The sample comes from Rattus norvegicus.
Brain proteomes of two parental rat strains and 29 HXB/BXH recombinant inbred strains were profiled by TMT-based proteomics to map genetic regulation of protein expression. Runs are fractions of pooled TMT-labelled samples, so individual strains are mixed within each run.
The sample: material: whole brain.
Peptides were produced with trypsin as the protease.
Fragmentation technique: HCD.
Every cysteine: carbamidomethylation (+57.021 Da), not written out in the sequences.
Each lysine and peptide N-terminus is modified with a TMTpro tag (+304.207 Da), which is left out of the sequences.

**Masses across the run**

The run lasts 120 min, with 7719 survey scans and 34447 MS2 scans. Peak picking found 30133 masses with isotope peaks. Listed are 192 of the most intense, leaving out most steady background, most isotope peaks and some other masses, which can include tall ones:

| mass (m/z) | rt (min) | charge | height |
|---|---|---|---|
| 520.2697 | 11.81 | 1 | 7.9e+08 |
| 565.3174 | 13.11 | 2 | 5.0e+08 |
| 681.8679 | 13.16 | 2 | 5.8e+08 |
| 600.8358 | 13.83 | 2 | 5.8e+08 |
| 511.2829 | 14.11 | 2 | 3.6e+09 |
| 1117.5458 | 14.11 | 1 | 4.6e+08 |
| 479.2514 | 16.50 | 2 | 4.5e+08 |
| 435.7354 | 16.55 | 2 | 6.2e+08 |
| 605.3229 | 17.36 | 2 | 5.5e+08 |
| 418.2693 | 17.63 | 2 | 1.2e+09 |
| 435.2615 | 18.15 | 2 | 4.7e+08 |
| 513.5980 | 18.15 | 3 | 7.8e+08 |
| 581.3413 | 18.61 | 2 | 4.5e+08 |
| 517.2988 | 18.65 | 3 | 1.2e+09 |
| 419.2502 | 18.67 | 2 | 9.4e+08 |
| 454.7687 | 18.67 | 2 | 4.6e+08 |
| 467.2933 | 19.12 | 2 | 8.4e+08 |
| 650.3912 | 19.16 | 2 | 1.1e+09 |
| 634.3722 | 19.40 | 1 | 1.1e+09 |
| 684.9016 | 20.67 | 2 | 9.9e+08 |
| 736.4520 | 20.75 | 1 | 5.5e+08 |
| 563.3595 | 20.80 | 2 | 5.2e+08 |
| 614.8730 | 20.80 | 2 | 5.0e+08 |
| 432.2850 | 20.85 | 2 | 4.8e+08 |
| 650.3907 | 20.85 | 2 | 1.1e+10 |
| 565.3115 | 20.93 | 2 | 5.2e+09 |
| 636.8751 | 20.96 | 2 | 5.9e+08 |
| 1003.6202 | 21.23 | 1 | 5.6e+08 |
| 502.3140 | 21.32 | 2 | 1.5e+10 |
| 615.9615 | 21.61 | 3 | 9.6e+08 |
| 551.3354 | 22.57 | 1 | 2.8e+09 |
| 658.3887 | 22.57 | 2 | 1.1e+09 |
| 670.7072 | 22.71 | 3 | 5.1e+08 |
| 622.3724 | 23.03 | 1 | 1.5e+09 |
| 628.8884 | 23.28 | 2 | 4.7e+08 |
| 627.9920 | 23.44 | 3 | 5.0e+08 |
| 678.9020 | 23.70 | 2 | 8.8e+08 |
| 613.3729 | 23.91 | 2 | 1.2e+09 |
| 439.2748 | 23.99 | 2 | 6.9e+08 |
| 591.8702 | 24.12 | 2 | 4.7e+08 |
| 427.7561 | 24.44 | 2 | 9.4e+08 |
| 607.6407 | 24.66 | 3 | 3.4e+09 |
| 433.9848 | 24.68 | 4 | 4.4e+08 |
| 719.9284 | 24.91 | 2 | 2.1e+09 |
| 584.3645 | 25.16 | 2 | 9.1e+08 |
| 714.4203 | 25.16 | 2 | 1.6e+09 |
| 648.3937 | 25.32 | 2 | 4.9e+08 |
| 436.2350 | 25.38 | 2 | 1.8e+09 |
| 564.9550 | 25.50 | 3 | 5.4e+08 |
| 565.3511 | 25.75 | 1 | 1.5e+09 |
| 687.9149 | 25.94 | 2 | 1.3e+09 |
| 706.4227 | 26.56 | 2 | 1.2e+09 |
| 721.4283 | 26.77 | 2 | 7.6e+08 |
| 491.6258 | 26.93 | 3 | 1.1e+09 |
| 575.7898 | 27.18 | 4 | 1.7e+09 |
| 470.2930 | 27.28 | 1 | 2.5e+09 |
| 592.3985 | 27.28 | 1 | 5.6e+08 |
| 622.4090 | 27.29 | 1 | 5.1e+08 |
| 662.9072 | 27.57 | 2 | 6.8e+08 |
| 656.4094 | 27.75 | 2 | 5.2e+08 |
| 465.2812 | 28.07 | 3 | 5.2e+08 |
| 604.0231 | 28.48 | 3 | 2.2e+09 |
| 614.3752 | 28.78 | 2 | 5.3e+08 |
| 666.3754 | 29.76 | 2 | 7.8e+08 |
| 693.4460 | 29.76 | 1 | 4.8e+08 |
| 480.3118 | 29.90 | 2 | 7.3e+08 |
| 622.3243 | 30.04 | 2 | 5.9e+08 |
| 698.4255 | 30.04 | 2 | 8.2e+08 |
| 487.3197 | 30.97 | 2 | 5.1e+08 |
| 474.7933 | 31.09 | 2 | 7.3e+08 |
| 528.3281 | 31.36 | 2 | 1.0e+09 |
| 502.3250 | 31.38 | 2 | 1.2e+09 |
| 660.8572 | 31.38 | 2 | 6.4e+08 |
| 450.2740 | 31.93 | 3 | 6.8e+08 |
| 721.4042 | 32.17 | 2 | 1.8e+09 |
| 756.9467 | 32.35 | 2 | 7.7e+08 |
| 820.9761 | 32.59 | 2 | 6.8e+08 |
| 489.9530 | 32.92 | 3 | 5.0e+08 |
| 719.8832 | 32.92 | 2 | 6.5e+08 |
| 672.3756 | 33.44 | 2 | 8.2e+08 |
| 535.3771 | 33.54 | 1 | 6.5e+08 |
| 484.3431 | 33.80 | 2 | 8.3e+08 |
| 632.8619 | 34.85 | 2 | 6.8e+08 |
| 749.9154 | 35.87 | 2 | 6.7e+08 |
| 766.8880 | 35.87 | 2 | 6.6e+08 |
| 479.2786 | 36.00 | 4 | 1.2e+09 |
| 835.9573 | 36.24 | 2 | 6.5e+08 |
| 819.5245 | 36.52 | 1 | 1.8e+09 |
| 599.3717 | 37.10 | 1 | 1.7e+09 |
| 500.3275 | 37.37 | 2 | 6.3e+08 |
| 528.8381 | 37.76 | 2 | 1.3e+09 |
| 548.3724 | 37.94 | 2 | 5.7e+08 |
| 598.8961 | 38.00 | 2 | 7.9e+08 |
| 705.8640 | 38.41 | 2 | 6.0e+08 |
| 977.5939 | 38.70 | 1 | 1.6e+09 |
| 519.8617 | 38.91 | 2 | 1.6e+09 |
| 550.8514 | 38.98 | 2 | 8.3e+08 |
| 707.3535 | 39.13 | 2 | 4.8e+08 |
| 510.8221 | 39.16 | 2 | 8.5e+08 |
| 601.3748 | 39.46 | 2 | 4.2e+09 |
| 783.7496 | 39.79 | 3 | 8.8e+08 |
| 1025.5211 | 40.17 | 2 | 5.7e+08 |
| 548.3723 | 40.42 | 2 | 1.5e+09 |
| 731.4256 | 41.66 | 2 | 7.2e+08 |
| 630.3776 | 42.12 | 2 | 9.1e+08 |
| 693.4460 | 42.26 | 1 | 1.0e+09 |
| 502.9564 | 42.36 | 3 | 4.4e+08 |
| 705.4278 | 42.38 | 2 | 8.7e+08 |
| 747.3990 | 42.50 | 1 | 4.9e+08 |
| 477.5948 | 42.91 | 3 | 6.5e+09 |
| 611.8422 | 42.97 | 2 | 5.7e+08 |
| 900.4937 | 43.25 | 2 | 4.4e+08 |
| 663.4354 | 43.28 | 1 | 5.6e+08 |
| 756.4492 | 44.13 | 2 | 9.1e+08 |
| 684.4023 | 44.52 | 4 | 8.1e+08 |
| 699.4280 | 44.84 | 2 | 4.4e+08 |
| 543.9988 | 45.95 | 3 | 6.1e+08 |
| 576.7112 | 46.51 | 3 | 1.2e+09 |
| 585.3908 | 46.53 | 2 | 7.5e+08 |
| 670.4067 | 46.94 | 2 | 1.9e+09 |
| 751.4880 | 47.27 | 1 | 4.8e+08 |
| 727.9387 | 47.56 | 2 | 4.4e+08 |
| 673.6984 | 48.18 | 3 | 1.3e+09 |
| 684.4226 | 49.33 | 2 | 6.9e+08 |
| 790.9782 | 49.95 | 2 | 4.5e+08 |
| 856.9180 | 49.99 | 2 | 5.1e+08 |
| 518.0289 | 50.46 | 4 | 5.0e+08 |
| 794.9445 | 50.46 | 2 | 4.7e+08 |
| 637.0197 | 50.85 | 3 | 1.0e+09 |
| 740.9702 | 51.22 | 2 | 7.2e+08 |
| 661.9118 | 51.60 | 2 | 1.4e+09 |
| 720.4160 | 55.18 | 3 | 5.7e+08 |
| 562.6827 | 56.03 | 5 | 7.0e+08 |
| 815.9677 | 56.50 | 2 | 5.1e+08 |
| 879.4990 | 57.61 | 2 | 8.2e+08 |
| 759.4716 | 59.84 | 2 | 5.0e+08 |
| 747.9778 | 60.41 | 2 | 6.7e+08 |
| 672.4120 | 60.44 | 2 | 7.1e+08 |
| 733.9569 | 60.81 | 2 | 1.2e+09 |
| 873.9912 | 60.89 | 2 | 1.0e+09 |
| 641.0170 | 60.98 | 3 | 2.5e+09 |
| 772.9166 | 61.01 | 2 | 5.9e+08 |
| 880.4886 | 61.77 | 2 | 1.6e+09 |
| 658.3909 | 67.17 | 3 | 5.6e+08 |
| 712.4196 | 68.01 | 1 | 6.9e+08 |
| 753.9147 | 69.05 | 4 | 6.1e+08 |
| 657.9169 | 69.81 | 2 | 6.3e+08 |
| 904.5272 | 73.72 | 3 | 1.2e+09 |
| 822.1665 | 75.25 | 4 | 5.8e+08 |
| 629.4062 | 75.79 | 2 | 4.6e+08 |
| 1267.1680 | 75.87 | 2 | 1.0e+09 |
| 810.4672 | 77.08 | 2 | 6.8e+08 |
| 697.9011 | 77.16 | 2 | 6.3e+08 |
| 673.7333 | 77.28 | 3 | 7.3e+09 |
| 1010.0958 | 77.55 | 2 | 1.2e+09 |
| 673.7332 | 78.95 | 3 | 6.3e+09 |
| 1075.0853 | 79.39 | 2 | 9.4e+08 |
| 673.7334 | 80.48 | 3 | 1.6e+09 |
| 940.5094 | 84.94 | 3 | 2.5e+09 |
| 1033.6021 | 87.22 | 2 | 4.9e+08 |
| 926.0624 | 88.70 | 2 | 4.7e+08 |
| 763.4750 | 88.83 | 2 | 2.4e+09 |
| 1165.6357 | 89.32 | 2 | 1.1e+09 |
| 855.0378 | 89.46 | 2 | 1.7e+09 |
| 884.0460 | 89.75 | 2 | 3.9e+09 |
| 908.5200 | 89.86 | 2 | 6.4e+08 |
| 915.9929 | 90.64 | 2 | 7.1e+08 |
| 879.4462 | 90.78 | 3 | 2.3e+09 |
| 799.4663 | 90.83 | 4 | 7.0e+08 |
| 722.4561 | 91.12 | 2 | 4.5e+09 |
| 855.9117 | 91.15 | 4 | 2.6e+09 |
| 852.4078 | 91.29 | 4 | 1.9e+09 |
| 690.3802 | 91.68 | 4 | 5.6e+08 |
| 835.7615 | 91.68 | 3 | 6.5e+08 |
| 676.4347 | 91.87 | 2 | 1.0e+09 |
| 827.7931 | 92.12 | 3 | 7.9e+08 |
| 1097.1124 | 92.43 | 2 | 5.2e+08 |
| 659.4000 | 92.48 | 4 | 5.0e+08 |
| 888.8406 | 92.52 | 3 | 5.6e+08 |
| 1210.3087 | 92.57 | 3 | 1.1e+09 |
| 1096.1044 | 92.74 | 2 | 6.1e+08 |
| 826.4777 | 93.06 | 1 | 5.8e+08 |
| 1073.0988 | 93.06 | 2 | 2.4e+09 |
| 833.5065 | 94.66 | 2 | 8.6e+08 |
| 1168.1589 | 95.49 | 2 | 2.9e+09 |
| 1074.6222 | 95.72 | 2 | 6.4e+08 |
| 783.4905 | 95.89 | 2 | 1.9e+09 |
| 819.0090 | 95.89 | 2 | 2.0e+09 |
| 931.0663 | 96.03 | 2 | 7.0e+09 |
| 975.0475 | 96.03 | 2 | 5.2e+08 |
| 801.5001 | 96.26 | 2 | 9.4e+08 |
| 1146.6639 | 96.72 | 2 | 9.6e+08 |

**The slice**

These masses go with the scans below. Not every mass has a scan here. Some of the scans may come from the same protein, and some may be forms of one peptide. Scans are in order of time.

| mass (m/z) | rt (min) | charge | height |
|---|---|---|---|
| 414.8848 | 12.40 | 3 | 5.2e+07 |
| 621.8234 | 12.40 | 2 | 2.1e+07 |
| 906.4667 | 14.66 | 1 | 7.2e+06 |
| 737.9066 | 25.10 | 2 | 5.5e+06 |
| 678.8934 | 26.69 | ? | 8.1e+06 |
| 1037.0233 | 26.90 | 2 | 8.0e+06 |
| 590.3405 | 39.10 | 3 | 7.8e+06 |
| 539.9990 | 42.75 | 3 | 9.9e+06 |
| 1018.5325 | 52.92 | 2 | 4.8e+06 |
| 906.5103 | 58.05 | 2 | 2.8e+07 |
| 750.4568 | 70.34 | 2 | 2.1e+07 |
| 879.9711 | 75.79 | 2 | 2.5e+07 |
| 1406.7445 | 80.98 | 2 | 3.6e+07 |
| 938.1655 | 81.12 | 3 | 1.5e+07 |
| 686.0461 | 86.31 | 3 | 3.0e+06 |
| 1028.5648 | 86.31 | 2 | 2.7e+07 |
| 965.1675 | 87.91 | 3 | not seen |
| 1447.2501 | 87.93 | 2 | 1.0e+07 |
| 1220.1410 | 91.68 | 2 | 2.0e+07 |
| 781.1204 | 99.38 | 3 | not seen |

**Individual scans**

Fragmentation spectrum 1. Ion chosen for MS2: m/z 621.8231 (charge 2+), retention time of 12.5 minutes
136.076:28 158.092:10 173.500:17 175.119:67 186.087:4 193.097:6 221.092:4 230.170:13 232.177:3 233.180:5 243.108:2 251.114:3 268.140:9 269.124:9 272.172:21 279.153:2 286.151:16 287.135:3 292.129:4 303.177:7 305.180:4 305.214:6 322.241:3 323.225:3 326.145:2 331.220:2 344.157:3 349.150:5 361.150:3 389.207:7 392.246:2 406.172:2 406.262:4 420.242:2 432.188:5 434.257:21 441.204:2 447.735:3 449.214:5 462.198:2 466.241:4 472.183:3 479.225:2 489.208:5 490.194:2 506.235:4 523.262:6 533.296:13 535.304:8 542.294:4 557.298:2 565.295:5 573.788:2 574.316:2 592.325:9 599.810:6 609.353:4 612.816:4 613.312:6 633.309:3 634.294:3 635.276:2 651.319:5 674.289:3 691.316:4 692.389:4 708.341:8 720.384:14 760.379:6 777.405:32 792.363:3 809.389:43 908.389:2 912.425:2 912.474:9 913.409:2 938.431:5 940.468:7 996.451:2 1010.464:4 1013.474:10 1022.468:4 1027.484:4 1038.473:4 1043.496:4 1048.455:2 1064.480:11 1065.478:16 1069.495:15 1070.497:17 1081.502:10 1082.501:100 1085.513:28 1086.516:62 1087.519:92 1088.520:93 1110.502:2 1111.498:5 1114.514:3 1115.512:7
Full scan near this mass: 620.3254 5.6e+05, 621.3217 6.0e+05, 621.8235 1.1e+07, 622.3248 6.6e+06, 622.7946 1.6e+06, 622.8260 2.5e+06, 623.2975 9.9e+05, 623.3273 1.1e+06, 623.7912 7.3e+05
First choice: ETGQGYQR (high)
Source protein: Apolipoprotein M (Apom, P14630)
Ions assigned: 136.08 is imm. Y, 158.09 is y1-NH3, 175.12 is y1, 243.11 is GQG internal, 269.12 is TGQ-H2O internal, 286.15 is y2-NH3, 287.14 is TGQ internal, 303.18 is y2, 305.21 is cleaved tag, 344.16 is TGQG internal, 349.15 is QGY internal, 406.17 is GQGY internal, 406.26 is a1, 434.26 is b1, 449.21 is y3-NH3, 466.24 is y3, 506.24 is y4-NH3, 523.26 is y4, 535.30 is b2, 574.32 is b3-H2O, 592.33 is b3, 612.82 is precursor-H2O²⁺, 613.31 is precursor-NH3²⁺, 634.29 is y5-NH3, 651.32 is y5, 691.32 is y6-NH3, 692.39 is a4, 708.34 is y6, 720.38 is b4, 760.38 is b5-NH3, 777.41 is b5, 792.36 is y7-NH3, 809.39 is y7, 912.47 is a6, 940.47 is b6

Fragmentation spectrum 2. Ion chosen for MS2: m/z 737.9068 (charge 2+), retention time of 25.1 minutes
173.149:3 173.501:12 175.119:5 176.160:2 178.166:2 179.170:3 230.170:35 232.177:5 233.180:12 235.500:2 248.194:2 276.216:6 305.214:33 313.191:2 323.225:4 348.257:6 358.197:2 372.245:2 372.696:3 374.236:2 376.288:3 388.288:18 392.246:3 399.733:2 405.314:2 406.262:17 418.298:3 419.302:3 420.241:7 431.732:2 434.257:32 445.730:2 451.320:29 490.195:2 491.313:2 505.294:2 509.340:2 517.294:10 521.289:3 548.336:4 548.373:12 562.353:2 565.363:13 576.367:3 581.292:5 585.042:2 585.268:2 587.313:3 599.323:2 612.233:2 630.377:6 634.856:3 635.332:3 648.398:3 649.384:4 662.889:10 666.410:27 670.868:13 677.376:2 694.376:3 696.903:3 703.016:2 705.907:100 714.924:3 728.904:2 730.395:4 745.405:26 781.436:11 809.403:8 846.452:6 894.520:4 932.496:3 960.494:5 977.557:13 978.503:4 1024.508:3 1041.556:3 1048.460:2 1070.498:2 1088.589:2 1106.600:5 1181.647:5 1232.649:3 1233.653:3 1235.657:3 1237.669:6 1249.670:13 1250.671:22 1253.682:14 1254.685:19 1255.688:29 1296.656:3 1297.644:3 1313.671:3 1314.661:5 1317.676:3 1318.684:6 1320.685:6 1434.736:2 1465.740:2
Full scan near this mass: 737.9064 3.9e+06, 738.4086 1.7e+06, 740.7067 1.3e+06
First choice: EM[Oxidation]LDTNK (high)
Source protein: AP-3 complex subunit beta (Ap3b2, A0ABK0LE23)
Ions assigned: 305.21 is cleaved tag, 406.26 is a1, 434.26 is b1, 451.32 is y1, 517.29 is b2-CH4SO, 548.34 is y2-NH3, 565.36 is y2, 581.29 is b2, 630.38 is b3-CH4SO, 648.40 is y3-H2O, 649.38 is y3-NH3, 666.41 is y3, 694.38 is b3, 705.91 is precursor-CH4SO²⁺, 728.90 is precursor-H2O²⁺, 745.41 is b4-CH4SO, 781.44 is y4, 809.40 is b4, 846.45 is b5-CH4SO, 894.52 is y5, 960.49 is b6-CH4SO, 977.56 is y6-CH4SO, 1041.56 is y6

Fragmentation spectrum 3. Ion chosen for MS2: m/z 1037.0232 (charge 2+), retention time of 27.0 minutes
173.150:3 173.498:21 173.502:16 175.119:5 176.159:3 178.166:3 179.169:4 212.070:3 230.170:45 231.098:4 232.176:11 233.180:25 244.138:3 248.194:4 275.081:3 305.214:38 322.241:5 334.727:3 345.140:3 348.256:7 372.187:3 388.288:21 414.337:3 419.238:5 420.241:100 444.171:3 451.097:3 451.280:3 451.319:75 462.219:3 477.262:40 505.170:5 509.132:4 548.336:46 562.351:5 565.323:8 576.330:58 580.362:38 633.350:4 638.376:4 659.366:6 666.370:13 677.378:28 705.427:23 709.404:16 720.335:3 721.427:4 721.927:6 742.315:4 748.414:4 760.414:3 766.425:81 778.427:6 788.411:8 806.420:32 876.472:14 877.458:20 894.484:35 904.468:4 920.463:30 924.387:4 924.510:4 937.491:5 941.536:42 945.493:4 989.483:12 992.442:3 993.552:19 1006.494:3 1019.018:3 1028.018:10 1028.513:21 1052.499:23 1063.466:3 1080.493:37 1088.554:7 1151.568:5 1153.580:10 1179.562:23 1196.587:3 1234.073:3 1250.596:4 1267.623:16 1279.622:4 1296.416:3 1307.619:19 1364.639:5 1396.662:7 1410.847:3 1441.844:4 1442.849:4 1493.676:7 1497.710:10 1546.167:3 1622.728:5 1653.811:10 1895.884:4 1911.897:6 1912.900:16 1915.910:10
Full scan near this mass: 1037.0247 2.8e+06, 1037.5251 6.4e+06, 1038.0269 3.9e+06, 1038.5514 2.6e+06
First choice: DGVTENCVQGEEK (high)
Source protein: Muscarinic acetylcholine receptor M2 (Chrm2, P10980)
Ions assigned: 231.10 is TE internal, 275.08 is NC internal, 305.21 is cleaved tag, 345.14 is TEN internal, 420.24 is b1, 444.17 is QGEE internal, 451.32 is y1, 477.26 is b2, 505.17 is TENC internal, 548.34 is a3, 562.35 is y2-H2O, 576.33 is b3, 580.36 is y2, 659.37 is b4-H2O, 677.38 is b4, 709.40 is y3, 748.41 is y4-H2O, 766.43 is y4, 778.43 is a5, 788.41 is b5-H2O, 806.42 is b5, 876.47 is y5-H2O, 877.46 is y5-NH3, 894.48 is y5, 920.46 is b6, 993.55 is y6, 1028.02 is precursor-H2O²⁺, 1028.51 is precursor-NH3²⁺, 1052.50 is a7, 1063.47 is b7-NH3, 1080.49 is b7, 1151.57 is a8, 1153.58 is y7, 1179.56 is b8, 1250.60 is y8-NH3, 1267.62 is y8, 1279.62 is a9, 1307.62 is b9, 1364.64 is b10, 1396.66 is y9, 1493.68 is b11, 1497.71 is y10, 1622.73 is b12, 1653.81 is y12

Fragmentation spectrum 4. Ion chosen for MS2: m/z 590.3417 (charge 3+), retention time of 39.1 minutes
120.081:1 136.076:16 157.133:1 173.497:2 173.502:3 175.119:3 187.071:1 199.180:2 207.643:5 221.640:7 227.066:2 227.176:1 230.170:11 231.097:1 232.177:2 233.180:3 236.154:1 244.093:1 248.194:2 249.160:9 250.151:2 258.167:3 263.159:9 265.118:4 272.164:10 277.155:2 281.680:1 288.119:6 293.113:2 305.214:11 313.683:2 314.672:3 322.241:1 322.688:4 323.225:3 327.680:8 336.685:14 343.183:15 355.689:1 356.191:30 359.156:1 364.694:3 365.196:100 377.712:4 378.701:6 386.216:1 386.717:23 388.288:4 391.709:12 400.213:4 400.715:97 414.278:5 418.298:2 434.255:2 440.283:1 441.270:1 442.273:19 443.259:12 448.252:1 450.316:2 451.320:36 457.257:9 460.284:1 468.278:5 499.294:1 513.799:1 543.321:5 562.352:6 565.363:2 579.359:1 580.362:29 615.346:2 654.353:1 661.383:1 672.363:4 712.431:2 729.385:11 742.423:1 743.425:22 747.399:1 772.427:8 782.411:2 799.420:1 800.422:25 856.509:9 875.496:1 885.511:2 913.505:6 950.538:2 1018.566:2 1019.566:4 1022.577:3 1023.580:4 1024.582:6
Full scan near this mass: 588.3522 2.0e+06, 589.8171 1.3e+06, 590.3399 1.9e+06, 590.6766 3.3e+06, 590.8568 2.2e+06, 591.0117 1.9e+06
First choice: HTEGAILYEK (high)
Source protein: SH2 domain containing 3C (Predicted) (Sh2d3c, A6JU82)
Ions assigned: 136.08 is imm. Y, 187.07 is EG internal, 199.18 is IL-CO internal, 221.64 is b1²⁺, 227.18 is IL internal, 231.10 is TE internal, 249.16 is LY-CO internal, 263.16 is b2-H2O²⁺, 265.12 is YE-CO internal, 272.16 is b2²⁺, 277.16 is LY internal, 281.68 is y2-H2O²⁺, 288.12 is TEG internal, 293.11 is YE internal, 305.21 is cleaved tag, 327.68 is b3-H2O²⁺, 336.69 is b3²⁺, 356.19 is b4-H2O²⁺, 359.16 is TEGA internal, 365.20 is b4²⁺, 391.71 is b5-H2O²⁺, 400.72 is b5²⁺, 414.28 is a1, 442.27 is b1, 448.25 is b6-H2O²⁺, 451.32 is y1, 457.26 is b6²⁺, 513.80 is b7²⁺, 543.32 is b2, 562.35 is y2-H2O, 580.36 is y2, 654.35 is b3-H2O, 672.36 is b3, 729.39 is b4, 743.43 is y3, 772.43 is a5, 782.41 is b5-H2O, 800.42 is b5, 856.51 is y4, 885.51 is a6, 913.51 is b6

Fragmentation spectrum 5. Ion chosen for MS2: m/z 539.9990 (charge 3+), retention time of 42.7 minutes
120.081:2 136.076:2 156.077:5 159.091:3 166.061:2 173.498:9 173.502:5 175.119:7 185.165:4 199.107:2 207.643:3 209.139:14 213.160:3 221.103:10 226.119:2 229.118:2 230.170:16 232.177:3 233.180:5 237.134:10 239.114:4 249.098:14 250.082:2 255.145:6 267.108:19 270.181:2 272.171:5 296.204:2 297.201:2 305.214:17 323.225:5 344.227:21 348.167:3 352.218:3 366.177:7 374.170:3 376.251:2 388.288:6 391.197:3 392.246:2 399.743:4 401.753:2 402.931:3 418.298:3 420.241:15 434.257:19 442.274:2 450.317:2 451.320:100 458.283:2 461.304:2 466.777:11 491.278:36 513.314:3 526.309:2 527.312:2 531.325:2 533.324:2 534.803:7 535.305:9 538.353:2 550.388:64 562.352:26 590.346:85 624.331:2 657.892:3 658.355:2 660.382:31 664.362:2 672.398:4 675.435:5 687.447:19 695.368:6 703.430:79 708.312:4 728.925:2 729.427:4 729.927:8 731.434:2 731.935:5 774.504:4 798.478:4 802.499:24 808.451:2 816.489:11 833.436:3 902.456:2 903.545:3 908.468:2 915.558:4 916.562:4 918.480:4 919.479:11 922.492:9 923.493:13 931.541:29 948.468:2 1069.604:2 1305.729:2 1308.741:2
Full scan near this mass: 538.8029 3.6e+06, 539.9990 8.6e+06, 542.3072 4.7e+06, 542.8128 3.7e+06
First choice: EGVLVEHVK (high)
Source protein: bis(5'-adenosyl)-triphosphatase (Enpp4, A0ABK0LW61)
Ions assigned: 185.17 is VL-CO internal, 209.14 is HV-CO internal, 213.16 is VL internal, 229.12 is VE internal, 237.13 is HV internal, 239.11 is EH-CO internal, 249.10 is EH-H2O internal, 267.11 is EH internal, 270.18 is GVL internal, 305.21 is cleaved tag, 344.23 is y3²⁺, 348.17 is VEH-H2O internal, 366.18 is VEH internal, 399.74 is y4-H2O²⁺, 434.26 is b1, 451.32 is y1, 458.28 is y5²⁺, 491.28 is b2, 534.80 is b7²⁺, 535.31 is b7²⁺ isotope, 550.39 is y2, 562.35 is a3, 590.35 is b3, 675.44 is a4, 687.45 is y3, 703.43 is b4, 774.50 is a5, 798.48 is y4-H2O, 802.50 is b5, 816.49 is y4, 903.55 is a6, 915.56 is y5, 916.56 is y5 isotope, 931.54 is b6

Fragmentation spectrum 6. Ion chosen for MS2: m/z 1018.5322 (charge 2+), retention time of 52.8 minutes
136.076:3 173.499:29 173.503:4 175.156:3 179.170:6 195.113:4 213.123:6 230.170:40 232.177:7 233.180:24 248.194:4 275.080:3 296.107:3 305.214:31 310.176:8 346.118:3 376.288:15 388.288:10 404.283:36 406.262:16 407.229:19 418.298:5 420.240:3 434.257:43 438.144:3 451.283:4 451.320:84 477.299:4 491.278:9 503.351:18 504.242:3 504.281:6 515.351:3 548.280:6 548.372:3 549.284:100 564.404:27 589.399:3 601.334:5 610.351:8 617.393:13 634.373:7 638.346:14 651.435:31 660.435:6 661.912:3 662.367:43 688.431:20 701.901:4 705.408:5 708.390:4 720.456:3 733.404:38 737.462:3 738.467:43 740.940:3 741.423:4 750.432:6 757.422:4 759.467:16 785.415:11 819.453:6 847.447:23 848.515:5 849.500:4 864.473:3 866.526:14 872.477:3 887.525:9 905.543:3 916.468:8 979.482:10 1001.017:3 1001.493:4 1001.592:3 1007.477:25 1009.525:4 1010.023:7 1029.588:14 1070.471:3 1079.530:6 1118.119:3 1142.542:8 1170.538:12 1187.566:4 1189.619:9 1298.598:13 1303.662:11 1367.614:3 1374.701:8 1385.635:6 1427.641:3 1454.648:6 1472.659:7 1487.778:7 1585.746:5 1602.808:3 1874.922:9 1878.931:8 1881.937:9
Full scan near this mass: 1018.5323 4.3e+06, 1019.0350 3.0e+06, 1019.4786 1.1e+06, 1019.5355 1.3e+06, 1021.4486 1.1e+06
First choice: EDLANCYQSSLK (high)
Source protein: Mono-ADP ribosylhydrolase 2 (Macrod2, A0A8I5ZYG2)
Ions assigned: 136.08 is imm. Y, 275.08 is NC internal, 305.21 is cleaved tag, 346.12 is ANC internal, 406.26 is a1, 434.26 is b1, 438.14 is NCY internal, 451.32 is y1, 549.28 is b2, 564.40 is y2, 634.37 is a3, 651.44 is y3, 662.37 is b3, 705.41 is a4, 720.46 is y4-H2O, 733.40 is b4, 738.47 is y4, 819.45 is a5, 847.45 is b5, 848.52 is y5-H2O, 849.50 is y5-NH3, 866.53 is y5, 979.48 is a6, 1007.48 is b6, 1009.53 is precursor-H2O²⁺, 1010.02 is precursor-NH3²⁺, 1029.59 is y6, 1142.54 is a7, 1170.54 is b7, 1189.62 is y7, 1298.60 is b8, 1303.66 is y8, 1367.61 is b9-H2O, 1374.70 is y9, 1385.64 is b9, 1454.65 is b10-H2O, 1472.66 is b10, 1487.78 is y10, 1585.75 is b11, 1602.81 is y11

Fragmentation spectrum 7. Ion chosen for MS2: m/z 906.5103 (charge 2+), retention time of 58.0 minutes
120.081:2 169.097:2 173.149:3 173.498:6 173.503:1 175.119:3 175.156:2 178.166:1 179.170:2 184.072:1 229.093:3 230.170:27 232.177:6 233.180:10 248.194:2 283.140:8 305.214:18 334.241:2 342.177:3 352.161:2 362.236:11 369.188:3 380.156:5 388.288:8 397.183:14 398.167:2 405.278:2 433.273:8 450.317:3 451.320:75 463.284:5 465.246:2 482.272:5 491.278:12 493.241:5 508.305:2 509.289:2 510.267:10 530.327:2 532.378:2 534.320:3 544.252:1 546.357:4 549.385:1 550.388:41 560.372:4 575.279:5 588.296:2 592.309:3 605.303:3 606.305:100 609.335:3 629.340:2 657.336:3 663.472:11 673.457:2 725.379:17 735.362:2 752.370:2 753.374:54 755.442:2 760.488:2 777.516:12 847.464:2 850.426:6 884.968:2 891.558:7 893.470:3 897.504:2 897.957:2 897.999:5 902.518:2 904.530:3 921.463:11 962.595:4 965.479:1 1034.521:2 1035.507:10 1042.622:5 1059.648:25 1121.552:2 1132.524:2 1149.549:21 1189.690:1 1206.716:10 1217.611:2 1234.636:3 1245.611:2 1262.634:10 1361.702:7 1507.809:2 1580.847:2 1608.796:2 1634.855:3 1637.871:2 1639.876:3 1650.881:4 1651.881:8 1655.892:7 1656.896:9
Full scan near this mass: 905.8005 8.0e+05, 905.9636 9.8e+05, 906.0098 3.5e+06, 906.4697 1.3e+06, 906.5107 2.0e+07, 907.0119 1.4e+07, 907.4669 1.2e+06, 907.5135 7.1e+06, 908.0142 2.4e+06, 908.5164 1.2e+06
First choice: GEDFPANNIVK (high)
Source protein: Translocon-associated protein subunit alpha (Ssr1, Q7TPJ0)
Ions assigned: 120.08 is imm. F, 169.10 is PA internal, 229.09 is NN internal, 283.14 is PAN internal, 305.21 is cleaved tag, 334.24 is a1, 342.18 is NNI internal, 362.24 is b1, 397.18 is PANN internal, 451.32 is y1, 463.28 is a2, 491.28 is b2, 510.27 is PANNI internal, 530.33 is y7²⁺, 532.38 is y2-H2O, 550.39 is y2, 588.30 is b3-H2O, 606.31 is b3, 609.34 is PANNIV internal, 663.47 is y3, 725.38 is a4, 735.36 is b4-H2O, 753.37 is b4, 760.49 is y4-NH3, 777.52 is y4, 850.43 is b5, 891.56 is y5, 893.47 is a6, 897.50 is precursor-H2O²⁺, 898.00 is precursor-NH3²⁺, 921.46 is b6, 962.60 is y6, 1035.51 is b7, 1042.62 is y7-NH3, 1059.65 is y7, 1121.55 is a8, 1132.52 is b8-NH3, 1149.55 is b8, 1189.69 is y8-NH3, 1206.72 is y8, 1234.64 is a9, 1245.61 is b9-NH3, 1262.63 is b9, 1361.70 is b10

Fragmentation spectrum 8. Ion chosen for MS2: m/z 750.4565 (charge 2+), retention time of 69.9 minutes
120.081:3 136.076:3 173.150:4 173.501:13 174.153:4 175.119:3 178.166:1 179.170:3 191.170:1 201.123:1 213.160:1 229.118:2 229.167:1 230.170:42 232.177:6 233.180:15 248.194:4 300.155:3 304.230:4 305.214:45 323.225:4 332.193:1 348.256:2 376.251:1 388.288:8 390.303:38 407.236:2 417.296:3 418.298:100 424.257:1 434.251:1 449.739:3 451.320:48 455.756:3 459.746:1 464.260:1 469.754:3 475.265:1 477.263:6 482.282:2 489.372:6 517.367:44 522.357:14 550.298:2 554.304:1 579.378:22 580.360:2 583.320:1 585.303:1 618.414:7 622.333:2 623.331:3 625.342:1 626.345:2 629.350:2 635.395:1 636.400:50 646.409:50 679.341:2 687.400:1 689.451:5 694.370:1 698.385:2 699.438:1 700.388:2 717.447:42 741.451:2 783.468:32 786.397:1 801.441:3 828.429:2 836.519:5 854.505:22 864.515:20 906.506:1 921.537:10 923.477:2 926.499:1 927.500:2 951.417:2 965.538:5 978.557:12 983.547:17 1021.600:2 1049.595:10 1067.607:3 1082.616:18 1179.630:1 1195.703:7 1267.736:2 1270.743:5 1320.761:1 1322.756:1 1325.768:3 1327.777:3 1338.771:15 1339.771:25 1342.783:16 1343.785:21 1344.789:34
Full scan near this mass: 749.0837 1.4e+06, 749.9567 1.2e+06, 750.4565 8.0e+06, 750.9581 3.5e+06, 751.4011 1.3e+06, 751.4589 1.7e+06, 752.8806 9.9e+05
First choice: LVEAFGGAK (high)
Source protein: Neuronal pentraxin receptor (Nptxr, O35764)
Ions assigned: 120.08 is imm. F, 201.12 is VE-CO internal, 229.12 is VE internal, 300.16 is VEA internal, 305.21 is cleaved tag, 390.30 is a1, 418.30 is b1, 451.32 is y1, 489.37 is a2, 517.37 is b2, 522.36 is y2, 579.38 is y3, 618.41 is a3, 636.40 is y4, 646.41 is b3, 689.45 is a4, 699.44 is b4-H2O, 717.45 is b4, 741.45 is precursor-H2O²⁺, 783.47 is y5, 836.52 is a5, 854.51 is y6, 864.52 is b5, 921.54 is b6, 965.54 is y7-H2O, 978.56 is b7, 983.55 is y7, 1021.60 is a8, 1049.60 is b8, 1082.62 is y8

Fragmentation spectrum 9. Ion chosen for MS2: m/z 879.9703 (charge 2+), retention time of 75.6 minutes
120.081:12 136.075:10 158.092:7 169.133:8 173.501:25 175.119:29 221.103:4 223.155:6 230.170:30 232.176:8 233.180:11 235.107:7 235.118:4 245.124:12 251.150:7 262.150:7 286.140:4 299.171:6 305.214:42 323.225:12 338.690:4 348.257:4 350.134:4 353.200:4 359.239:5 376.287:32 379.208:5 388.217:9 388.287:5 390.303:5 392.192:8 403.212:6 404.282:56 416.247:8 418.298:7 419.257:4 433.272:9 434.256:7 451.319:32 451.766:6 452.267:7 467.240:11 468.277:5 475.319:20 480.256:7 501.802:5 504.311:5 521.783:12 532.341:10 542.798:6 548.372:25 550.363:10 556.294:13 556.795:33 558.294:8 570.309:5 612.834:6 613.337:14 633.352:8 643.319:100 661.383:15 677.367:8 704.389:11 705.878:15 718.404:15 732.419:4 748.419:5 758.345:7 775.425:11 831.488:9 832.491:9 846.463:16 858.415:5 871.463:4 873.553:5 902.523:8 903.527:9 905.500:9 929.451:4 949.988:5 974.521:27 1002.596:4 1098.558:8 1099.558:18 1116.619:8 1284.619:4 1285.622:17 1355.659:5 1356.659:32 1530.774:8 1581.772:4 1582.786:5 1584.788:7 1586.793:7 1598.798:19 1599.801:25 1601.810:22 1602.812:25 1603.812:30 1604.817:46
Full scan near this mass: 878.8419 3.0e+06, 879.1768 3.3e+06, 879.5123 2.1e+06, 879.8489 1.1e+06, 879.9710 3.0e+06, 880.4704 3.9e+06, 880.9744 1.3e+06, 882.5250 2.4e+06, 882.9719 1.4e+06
First choice: VAGEGLAVDYAFSR (high)
Source protein: AP-3 complex subunit beta (Ap3b2, A0ABK0LE23)
Ions assigned: 120.08 is imm. F, 136.08 is imm. Y, 158.09 is y1-NH3, 175.12 is y1, 245.12 is y2-NH3, 262.15 is y2, 286.14 is AVD internal, 305.21 is cleaved tag, 350.13 is DYA internal, 376.29 is a1, 392.19 is y3-NH3, 404.28 is b1, 475.32 is b2, 480.26 is y4, 532.34 is b3, 643.32 is y5, 661.38 is b4, 718.40 is b5, 758.35 is y6, 831.49 is b6, 832.49 is b6 isotope, 871.46 is precursor-NH3²⁺, 902.52 is b7, 903.53 is b7 isotope, 1098.56 is y10, 1116.62 is b9, 1284.62 is y12, 1355.66 is y13

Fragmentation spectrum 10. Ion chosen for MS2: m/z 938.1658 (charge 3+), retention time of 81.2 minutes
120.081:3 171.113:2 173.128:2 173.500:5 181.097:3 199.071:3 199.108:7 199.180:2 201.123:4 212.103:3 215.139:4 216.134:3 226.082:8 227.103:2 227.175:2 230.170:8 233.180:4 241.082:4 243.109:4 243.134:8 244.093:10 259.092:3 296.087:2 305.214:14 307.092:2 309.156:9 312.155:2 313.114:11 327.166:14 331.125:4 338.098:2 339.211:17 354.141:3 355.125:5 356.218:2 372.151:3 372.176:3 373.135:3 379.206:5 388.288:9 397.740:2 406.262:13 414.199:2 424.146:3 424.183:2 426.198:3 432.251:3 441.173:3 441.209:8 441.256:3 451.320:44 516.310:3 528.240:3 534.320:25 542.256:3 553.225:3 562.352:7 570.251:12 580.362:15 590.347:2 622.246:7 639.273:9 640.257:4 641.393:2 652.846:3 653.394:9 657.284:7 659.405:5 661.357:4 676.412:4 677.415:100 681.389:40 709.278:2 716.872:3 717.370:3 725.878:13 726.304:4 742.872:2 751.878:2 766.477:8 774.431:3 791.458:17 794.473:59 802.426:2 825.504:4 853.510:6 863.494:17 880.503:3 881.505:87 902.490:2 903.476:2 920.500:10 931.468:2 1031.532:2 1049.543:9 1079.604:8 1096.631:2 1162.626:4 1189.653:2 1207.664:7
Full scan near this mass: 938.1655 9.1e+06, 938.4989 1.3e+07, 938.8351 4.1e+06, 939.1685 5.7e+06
First choice: TQFLSPTQNESLLEENPEK (high)
Source protein: AP-3 complex subunit beta (Ap3b2, A0ABK0LE23)
Ions assigned: 120.08 is imm. F, 171.11 is PT-CO internal, 173.13 is LS-CO internal, 181.10 is PT-H2O internal, 199.11 is PT internal, 199.18 is LL-CO internal, 201.12 is LS internal, 212.10 is NP internal, 215.14 is LE-CO internal, 226.08 is NE-H2O internal, 227.10 is PE internal, 227.18 is LL internal, 241.08 is EE-H2O internal, 243.11 is QN internal, 243.13 is LE internal, 244.09 is NE internal, 259.09 is EE internal, 305.21 is cleaved tag, 309.16 is PTQ-H2O internal, 313.11 is NES-H2O internal, 327.17 is PTQ internal, 331.13 is NES internal, 339.21 is y3²⁺, 354.14 is QNE-H2O internal, 355.13 is EEN-H2O internal, 356.22 is LLE internal, 372.15 is QNE internal, 372.18 is LEE internal, 373.14 is EEN internal, 406.26 is b1, 414.20 is SPTQ internal, 441.21 is PTQN internal, 451.32 is y1, 516.31 is b2-H2O, 534.32 is b2, 562.35 is y2-H2O, 570.25 is PTQNE internal, 580.36 is y2, 653.39 is a3, 657.28 is PTQNES internal, 659.41 is y3-H2O, 677.42 is y3, 681.39 is b3, 766.48 is a4, 774.43 is y4-NH3, 791.46 is y4, 794.47 is b4, 853.51 is a5, 863.49 is b5-H2O, 881.51 is b5, 902.49 is y5-H2O, 903.48 is y5-NH3, 920.50 is y5, 1031.53 is y6-H2O, 1049.54 is y6, 1079.60 is b7, 1162.63 is y7, 1189.65 is b8-H2O, 1207.66 is b8

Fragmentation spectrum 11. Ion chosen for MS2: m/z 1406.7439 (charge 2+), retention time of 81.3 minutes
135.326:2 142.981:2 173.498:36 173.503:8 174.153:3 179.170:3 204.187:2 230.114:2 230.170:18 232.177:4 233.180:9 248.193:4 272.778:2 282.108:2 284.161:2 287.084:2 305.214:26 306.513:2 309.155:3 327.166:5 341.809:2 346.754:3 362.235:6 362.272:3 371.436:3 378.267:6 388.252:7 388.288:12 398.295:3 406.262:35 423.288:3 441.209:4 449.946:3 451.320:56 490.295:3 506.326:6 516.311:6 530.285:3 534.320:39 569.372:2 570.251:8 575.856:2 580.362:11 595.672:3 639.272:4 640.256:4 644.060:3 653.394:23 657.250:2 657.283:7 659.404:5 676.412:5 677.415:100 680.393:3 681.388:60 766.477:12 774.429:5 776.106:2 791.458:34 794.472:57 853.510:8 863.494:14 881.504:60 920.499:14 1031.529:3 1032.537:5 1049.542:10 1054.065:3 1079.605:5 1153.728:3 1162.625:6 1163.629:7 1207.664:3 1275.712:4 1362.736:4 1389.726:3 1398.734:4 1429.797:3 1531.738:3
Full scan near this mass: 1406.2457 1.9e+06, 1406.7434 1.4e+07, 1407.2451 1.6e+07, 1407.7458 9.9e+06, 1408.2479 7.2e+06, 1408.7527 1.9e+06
The same neutral mass as scan 10, at another charge and at about the same time. Recurring here: scan 10's b8, y1, y2, y3, y4, y5, y6 and y7.
First choice: TQFLSPTQNESLLEENPEK (high)
Source protein: AP-3 complex subunit beta (Ap3b2, A0ABK0LE23)
Ions assigned: 230.11 is TQ internal, 305.21 is cleaved tag, 309.16 is PTQ-H2O internal, 327.17 is PTQ internal, 378.27 is a1, 406.26 is b1, 441.21 is PTQN internal, 451.32 is y1, 506.33 is a2, 516.31 is b2-H2O, 534.32 is b2, 570.25 is PTQNE internal, 580.36 is y2, 653.39 is a3, 657.28 is PTQNES internal, 659.40 is y3-H2O, 677.42 is y3, 681.39 is b3, 766.48 is a4, 774.43 is y4-NH3, 791.46 is y4, 794.47 is b4, 853.51 is a5, 863.49 is b5-H2O, 881.50 is b5, 920.50 is y5, 1031.53 is y6-H2O, 1049.54 is y6, 1079.61 is b7, 1162.63 is y7, 1163.63 is y7 isotope, 1207.66 is b8, 1275.71 is y8, 1362.74 is y9

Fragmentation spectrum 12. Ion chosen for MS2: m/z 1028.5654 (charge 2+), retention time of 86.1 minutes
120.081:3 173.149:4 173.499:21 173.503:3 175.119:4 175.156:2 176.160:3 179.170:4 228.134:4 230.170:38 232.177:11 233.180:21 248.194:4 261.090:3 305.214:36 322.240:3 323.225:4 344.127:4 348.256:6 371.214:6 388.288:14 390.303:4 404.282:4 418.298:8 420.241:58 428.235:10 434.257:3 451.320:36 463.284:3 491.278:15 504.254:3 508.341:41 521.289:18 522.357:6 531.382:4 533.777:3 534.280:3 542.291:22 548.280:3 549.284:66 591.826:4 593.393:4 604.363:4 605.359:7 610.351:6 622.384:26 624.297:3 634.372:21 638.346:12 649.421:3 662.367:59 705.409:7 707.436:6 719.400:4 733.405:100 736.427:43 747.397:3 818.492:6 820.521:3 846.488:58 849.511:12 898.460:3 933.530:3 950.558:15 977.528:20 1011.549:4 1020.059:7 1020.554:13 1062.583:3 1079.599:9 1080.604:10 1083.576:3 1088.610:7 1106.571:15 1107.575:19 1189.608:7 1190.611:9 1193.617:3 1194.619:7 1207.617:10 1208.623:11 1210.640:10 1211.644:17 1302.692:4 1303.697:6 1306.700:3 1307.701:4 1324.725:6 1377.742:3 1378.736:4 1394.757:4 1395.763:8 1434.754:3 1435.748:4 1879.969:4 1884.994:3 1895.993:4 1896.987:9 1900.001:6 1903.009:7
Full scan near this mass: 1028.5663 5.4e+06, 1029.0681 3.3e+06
First choice: DEIAIMETINNGK (high)
Source protein: 4-trimethylaminobutyraldehyde dehydrogenase (Aldh9a1, Q9JLJ3)
Ions assigned: 228.13 is IN internal, 261.09 is ME internal, 305.21 is cleaved tag, 420.24 is b1, 451.32 is y1, 508.34 is y2, 521.29 is a2, 549.28 is b2, 605.36 is y3-NH3, 622.38 is y3, 634.37 is a3, 662.37 is b3, 705.41 is a4, 719.40 is y4-NH3, 733.41 is b4, 736.43 is y4, 818.49 is a5, 846.49 is b5, 849.51 is y5, 933.53 is y6-NH3, 950.56 is y6, 977.53 is b6, 1020.06 is precursor-NH3²⁺, 1020.55 is precursor-NH3²⁺ isotope, 1062.58 is y7-NH3, 1079.60 is y7, 1080.60 is y7 isotope, 1106.57 is b7, 1107.58 is b7 isotope, 1189.61 is b8-H2O, 1190.61 is b8-H2O isotope, 1193.62 is y8-NH3, 1207.62 is b8, 1208.62 is b8 isotope, 1210.64 is y8, 1302.69 is b9-H2O, 1306.70 is y9-NH3, 1307.70 is y9-NH3 isotope, 1377.74 is y10-NH3, 1378.74 is y10-NH3 isotope, 1394.76 is y10, 1434.75 is b10, 1435.75 is b10 isotope

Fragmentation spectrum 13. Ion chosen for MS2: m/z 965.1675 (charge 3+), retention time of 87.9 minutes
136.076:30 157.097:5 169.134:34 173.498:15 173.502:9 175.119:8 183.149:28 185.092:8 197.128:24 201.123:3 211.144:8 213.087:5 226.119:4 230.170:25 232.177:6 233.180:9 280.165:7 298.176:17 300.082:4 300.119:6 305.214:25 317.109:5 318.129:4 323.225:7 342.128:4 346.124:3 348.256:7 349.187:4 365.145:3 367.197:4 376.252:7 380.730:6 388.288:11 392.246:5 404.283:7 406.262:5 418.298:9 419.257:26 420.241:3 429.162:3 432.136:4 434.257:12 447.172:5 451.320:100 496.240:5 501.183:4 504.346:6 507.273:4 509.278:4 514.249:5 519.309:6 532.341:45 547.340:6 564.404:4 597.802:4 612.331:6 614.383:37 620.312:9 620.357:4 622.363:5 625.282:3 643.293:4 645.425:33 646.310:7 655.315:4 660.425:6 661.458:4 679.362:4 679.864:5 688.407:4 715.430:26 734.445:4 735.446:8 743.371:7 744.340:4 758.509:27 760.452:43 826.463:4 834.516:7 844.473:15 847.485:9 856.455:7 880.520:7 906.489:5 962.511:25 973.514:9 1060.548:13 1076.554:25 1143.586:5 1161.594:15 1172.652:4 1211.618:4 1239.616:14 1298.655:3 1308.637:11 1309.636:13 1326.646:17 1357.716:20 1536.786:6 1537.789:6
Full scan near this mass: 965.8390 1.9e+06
First choice: NILDSDNYSPIPVTSEETYK (high)
Source protein: Exocyst complex component (Exoc6b, A0ABK0M2U2)
Ions assigned: 136.08 is imm. Y, 157.10 is SP-CO internal, 169.13 is PV-CO internal, 183.15 is PI-CO internal, 185.09 is SP internal, 197.13 is PV internal, 201.12 is VT internal, 211.14 is PI internal, 280.17 is SPI-H2O internal, 298.18 is SPI internal, 300.12 is TSE-H2O internal, 305.21 is cleaved tag, 317.11 is SDN internal, 318.13 is TSE internal, 346.12 is SEE internal, 365.15 is NYS internal, 419.26 is b1, 432.14 is DSDN internal, 447.17 is TSEE internal, 451.32 is y1, 504.35 is a2, 514.25 is PVTSE internal, 532.34 is b2, 614.38 is y2, 643.29 is PVTSEE internal, 645.43 is b3, 679.36 is y9²⁺, 679.86 is y9²⁺ isotope, 715.43 is y3, 760.45 is b4, 826.46 is y4-H2O, 844.47 is y4, 847.49 is b5, 962.51 is b6, 973.51 is y5, 1060.55 is y6, 1076.55 is b7, 1143.59 is y7-H2O, 1161.59 is y7, 1211.62 is a8, 1239.62 is b8, 1298.66 is a9, 1308.64 is b9-H2O, 1309.64 is b9-H2O isotope, 1326.65 is b9, 1357.72 is y9, 1536.79 is b11, 1537.79 is b11 isotope

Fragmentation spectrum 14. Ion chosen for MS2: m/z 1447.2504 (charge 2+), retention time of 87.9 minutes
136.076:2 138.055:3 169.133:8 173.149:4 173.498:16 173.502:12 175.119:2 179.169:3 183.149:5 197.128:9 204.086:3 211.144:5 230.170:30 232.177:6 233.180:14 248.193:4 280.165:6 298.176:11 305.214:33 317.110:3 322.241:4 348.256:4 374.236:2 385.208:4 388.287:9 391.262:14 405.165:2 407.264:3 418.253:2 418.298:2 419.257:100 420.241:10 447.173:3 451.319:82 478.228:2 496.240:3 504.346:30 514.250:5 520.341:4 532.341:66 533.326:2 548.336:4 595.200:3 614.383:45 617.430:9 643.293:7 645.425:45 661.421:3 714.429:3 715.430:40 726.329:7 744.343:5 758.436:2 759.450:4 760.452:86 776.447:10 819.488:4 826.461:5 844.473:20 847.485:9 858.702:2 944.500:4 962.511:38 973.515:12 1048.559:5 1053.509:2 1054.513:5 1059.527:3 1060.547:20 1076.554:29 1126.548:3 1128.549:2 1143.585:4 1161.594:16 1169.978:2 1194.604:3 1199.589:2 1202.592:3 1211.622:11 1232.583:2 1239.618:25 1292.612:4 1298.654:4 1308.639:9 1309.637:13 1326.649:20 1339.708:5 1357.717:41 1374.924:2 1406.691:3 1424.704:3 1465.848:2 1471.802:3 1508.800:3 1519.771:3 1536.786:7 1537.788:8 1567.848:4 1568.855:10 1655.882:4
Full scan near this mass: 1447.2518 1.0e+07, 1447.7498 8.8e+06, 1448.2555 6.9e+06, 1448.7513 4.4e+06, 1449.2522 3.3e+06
Same neutral mass as scan 13, in a different charge state and at about the same time. Shared peaks include that scan's y1, y2, y3, y4, y5, y6, y7 and y9.
First choice: NILDSDNYSPIPVTSEETYK (high)
Source protein: Exocyst complex component (Exoc6b, A0ABK0M2U2)
Ions assigned: 136.08 is imm. Y, 169.13 is PV-CO internal, 183.15 is PI-CO internal, 197.13 is PV internal, 211.14 is PI internal, 280.17 is SPI-H2O internal, 298.18 is SPI internal, 305.21 is cleaved tag, 317.11 is SDN internal, 385.21 is PVTS internal, 391.26 is a1, 407.26 is PIPV internal, 419.26 is b1, 447.17 is TSEE internal, 451.32 is y1, 504.35 is a2, 514.25 is PVTSE internal, 532.34 is b2, 614.38 is y2, 617.43 is a3, 643.29 is PVTSEE internal, 645.43 is b3, 715.43 is y3, 760.45 is b4, 819.49 is a5, 826.46 is y4-H2O, 844.47 is y4, 847.49 is b5, 944.50 is b6-H2O, 962.51 is b6, 973.52 is y5, 1048.56 is a7, 1059.53 is b7-NH3, 1060.55 is y6, 1076.55 is b7, 1143.59 is y7-H2O, 1161.59 is y7, 1211.62 is a8, 1239.62 is b8, 1298.65 is a9, 1308.64 is b9-H2O, 1309.64 is b9-H2O isotope, 1326.65 is b9, 1339.71 is y9-H2O, 1357.72 is y9, 1508.80 is a11, 1519.77 is b11-NH3, 1536.79 is b11, 1537.79 is b11 isotope, 1567.85 is y11

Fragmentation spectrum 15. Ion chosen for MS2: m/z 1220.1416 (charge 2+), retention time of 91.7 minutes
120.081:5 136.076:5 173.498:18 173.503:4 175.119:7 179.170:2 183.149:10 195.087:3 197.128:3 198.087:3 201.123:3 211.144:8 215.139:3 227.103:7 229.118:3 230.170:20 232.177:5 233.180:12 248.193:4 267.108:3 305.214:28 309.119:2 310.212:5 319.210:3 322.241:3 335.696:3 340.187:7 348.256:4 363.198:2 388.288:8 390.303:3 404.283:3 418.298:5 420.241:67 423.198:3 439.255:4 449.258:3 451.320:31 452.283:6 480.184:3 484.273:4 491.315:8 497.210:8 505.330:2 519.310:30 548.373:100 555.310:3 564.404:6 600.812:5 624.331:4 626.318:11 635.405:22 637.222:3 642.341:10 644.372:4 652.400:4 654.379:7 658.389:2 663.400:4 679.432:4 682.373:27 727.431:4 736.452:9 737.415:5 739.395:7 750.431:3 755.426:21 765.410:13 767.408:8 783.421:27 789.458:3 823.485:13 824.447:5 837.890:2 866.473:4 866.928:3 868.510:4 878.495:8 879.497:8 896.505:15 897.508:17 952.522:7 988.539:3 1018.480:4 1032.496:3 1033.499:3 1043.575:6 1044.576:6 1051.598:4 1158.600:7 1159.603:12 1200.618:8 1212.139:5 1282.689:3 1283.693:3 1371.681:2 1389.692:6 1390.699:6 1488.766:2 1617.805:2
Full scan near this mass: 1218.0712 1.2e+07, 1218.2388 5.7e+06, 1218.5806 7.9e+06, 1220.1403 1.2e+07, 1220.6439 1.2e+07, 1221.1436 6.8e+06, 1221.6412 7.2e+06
First choice: DVYTIFDTEVESTSPK (high)
Source protein: Exocyst complex component (Exoc6b, A0ABK0M2U2)
Ions assigned: 120.08 is imm. F, 136.08 is imm. Y, 197.13 is TI-H2O internal, 201.12 is EV-CO internal, 215.14 is TI internal, 229.12 is EV internal, 305.21 is cleaved tag, 420.24 is b1, 451.32 is y1, 491.32 is a2, 519.31 is b2, 548.37 is y2, 635.41 is y3, 654.38 is a3, 682.37 is b3, 736.45 is y4, 755.43 is a4, 765.41 is b4-H2O, 783.42 is b4, 823.49 is y5, 868.51 is a5, 878.50 is b5-H2O, 879.50 is b5-H2O isotope, 896.51 is b5, 897.51 is b5 isotope, 952.52 is y6, 1043.58 is b6, 1044.58 is b6 isotope, 1051.60 is y7, 1158.60 is b7

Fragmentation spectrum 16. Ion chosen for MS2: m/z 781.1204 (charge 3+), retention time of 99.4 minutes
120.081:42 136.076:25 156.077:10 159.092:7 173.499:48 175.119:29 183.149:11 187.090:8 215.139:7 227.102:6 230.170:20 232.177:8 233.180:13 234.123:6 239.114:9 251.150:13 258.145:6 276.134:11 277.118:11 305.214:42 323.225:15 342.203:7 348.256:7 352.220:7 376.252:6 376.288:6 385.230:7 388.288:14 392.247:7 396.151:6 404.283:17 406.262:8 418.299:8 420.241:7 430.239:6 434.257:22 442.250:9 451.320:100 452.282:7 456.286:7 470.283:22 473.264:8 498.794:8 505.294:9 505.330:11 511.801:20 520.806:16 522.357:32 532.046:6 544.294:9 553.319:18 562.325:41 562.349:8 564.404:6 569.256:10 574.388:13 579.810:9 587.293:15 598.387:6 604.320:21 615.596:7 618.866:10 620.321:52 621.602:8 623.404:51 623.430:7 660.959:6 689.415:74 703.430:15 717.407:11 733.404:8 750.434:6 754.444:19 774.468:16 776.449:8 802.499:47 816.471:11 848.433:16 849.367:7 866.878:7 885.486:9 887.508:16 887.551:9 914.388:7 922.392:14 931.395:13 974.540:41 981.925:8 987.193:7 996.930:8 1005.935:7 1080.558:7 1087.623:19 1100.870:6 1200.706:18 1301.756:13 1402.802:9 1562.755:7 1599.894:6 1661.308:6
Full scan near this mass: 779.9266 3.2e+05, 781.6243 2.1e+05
First choice: VLGDIHTTLLSAVIPNAFR (high)
Source protein: Ganglioside-induced differentiation-associated protein 1-like 1 (Gdap1l1, B4F774)
Ions assigned: 120.08 is imm. F, 175.12 is y1, 258.15 is SAV internal, 305.21 is cleaved tag, 376.29 is a1, 404.28 is b1, 470.28 is b6²⁺, 511.80 is b7-H2O²⁺, 520.81 is b7²⁺, 562.33 is b8-H2O²⁺, 574.39 is b3, 587.29 is y5-NH3, 604.32 is y5, 618.87 is b9-H2O²⁺, 689.42 is b4, 717.41 is y6, 754.44 is b12-H2O²⁺, 802.50 is b5, 816.47 is y7, 887.51 is y8, 974.54 is y9, 1087.62 is y10, 1200.71 is y11, 1301.76 is y12, 1402.80 is y13

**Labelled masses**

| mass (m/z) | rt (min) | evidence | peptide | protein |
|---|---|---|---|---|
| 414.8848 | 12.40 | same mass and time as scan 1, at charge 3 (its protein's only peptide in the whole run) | ETGQGYQR | Apom (rests on one peptide) |
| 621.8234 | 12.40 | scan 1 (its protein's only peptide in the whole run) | ETGQGYQR | Apom (rests on one peptide) |
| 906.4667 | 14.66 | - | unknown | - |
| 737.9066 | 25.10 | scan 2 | EM[Oxidation]LDTNK | Ap3b2 |
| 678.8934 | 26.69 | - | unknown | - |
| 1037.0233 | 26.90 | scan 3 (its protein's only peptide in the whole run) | DGVTENCVQGEEK | Chrm2 (rests on one peptide) |
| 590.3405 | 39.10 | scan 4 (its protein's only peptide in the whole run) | HTEGAILYEK | Sh2d3c (rests on one peptide) |
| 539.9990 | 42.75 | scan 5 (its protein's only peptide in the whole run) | EGVLVEHVK | Enpp4 (rests on one peptide) |
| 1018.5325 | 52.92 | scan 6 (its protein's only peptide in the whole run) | EDLANCYQSSLK | Macrod2 (rests on one peptide) |
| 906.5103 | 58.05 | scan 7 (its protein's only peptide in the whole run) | GEDFPANNIVK | Ssr1 (rests on one peptide) |
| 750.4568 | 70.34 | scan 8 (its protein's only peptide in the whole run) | LVEAFGGAK | Nptxr (rests on one peptide) |
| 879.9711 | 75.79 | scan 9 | VAGEGLAVDYAFSR | Ap3b2 |
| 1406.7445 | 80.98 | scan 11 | TQFLSPTQNESLLEENPEK | Ap3b2 |
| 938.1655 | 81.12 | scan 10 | TQFLSPTQNESLLEENPEK | Ap3b2 |
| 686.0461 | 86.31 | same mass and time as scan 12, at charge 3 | DEIAIMETINNGK | Aldh9a1 |
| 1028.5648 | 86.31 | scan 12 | DEIAIMETINNGK | Aldh9a1 |
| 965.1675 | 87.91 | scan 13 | NILDSDNYSPIPVTSEETYK | Exoc6b |
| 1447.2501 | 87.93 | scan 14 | NILDSDNYSPIPVTSEETYK | Exoc6b |
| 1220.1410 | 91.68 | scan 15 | DVYTIFDTEVESTSPK | Exoc6b |
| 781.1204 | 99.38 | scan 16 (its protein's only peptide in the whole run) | VLGDIHTTLLSAVIPNAFR | Gdap1l1 (rests on one peptide) |

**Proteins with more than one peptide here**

- Scans 2, 9, 10 and 11: 3 peptides of AP-3 complex subunit beta (Ap3b2, A0ABK0LE23). These scans cover residues 87-93, 292-310 and 909-922 of its 1125 residues.
- Scans 13, 14 and 15: 2 peptides of Exocyst complex component (Exoc6b, A0ABK0M2U2). These scans cover residues 248-263 and 446-465 of its 814 residues.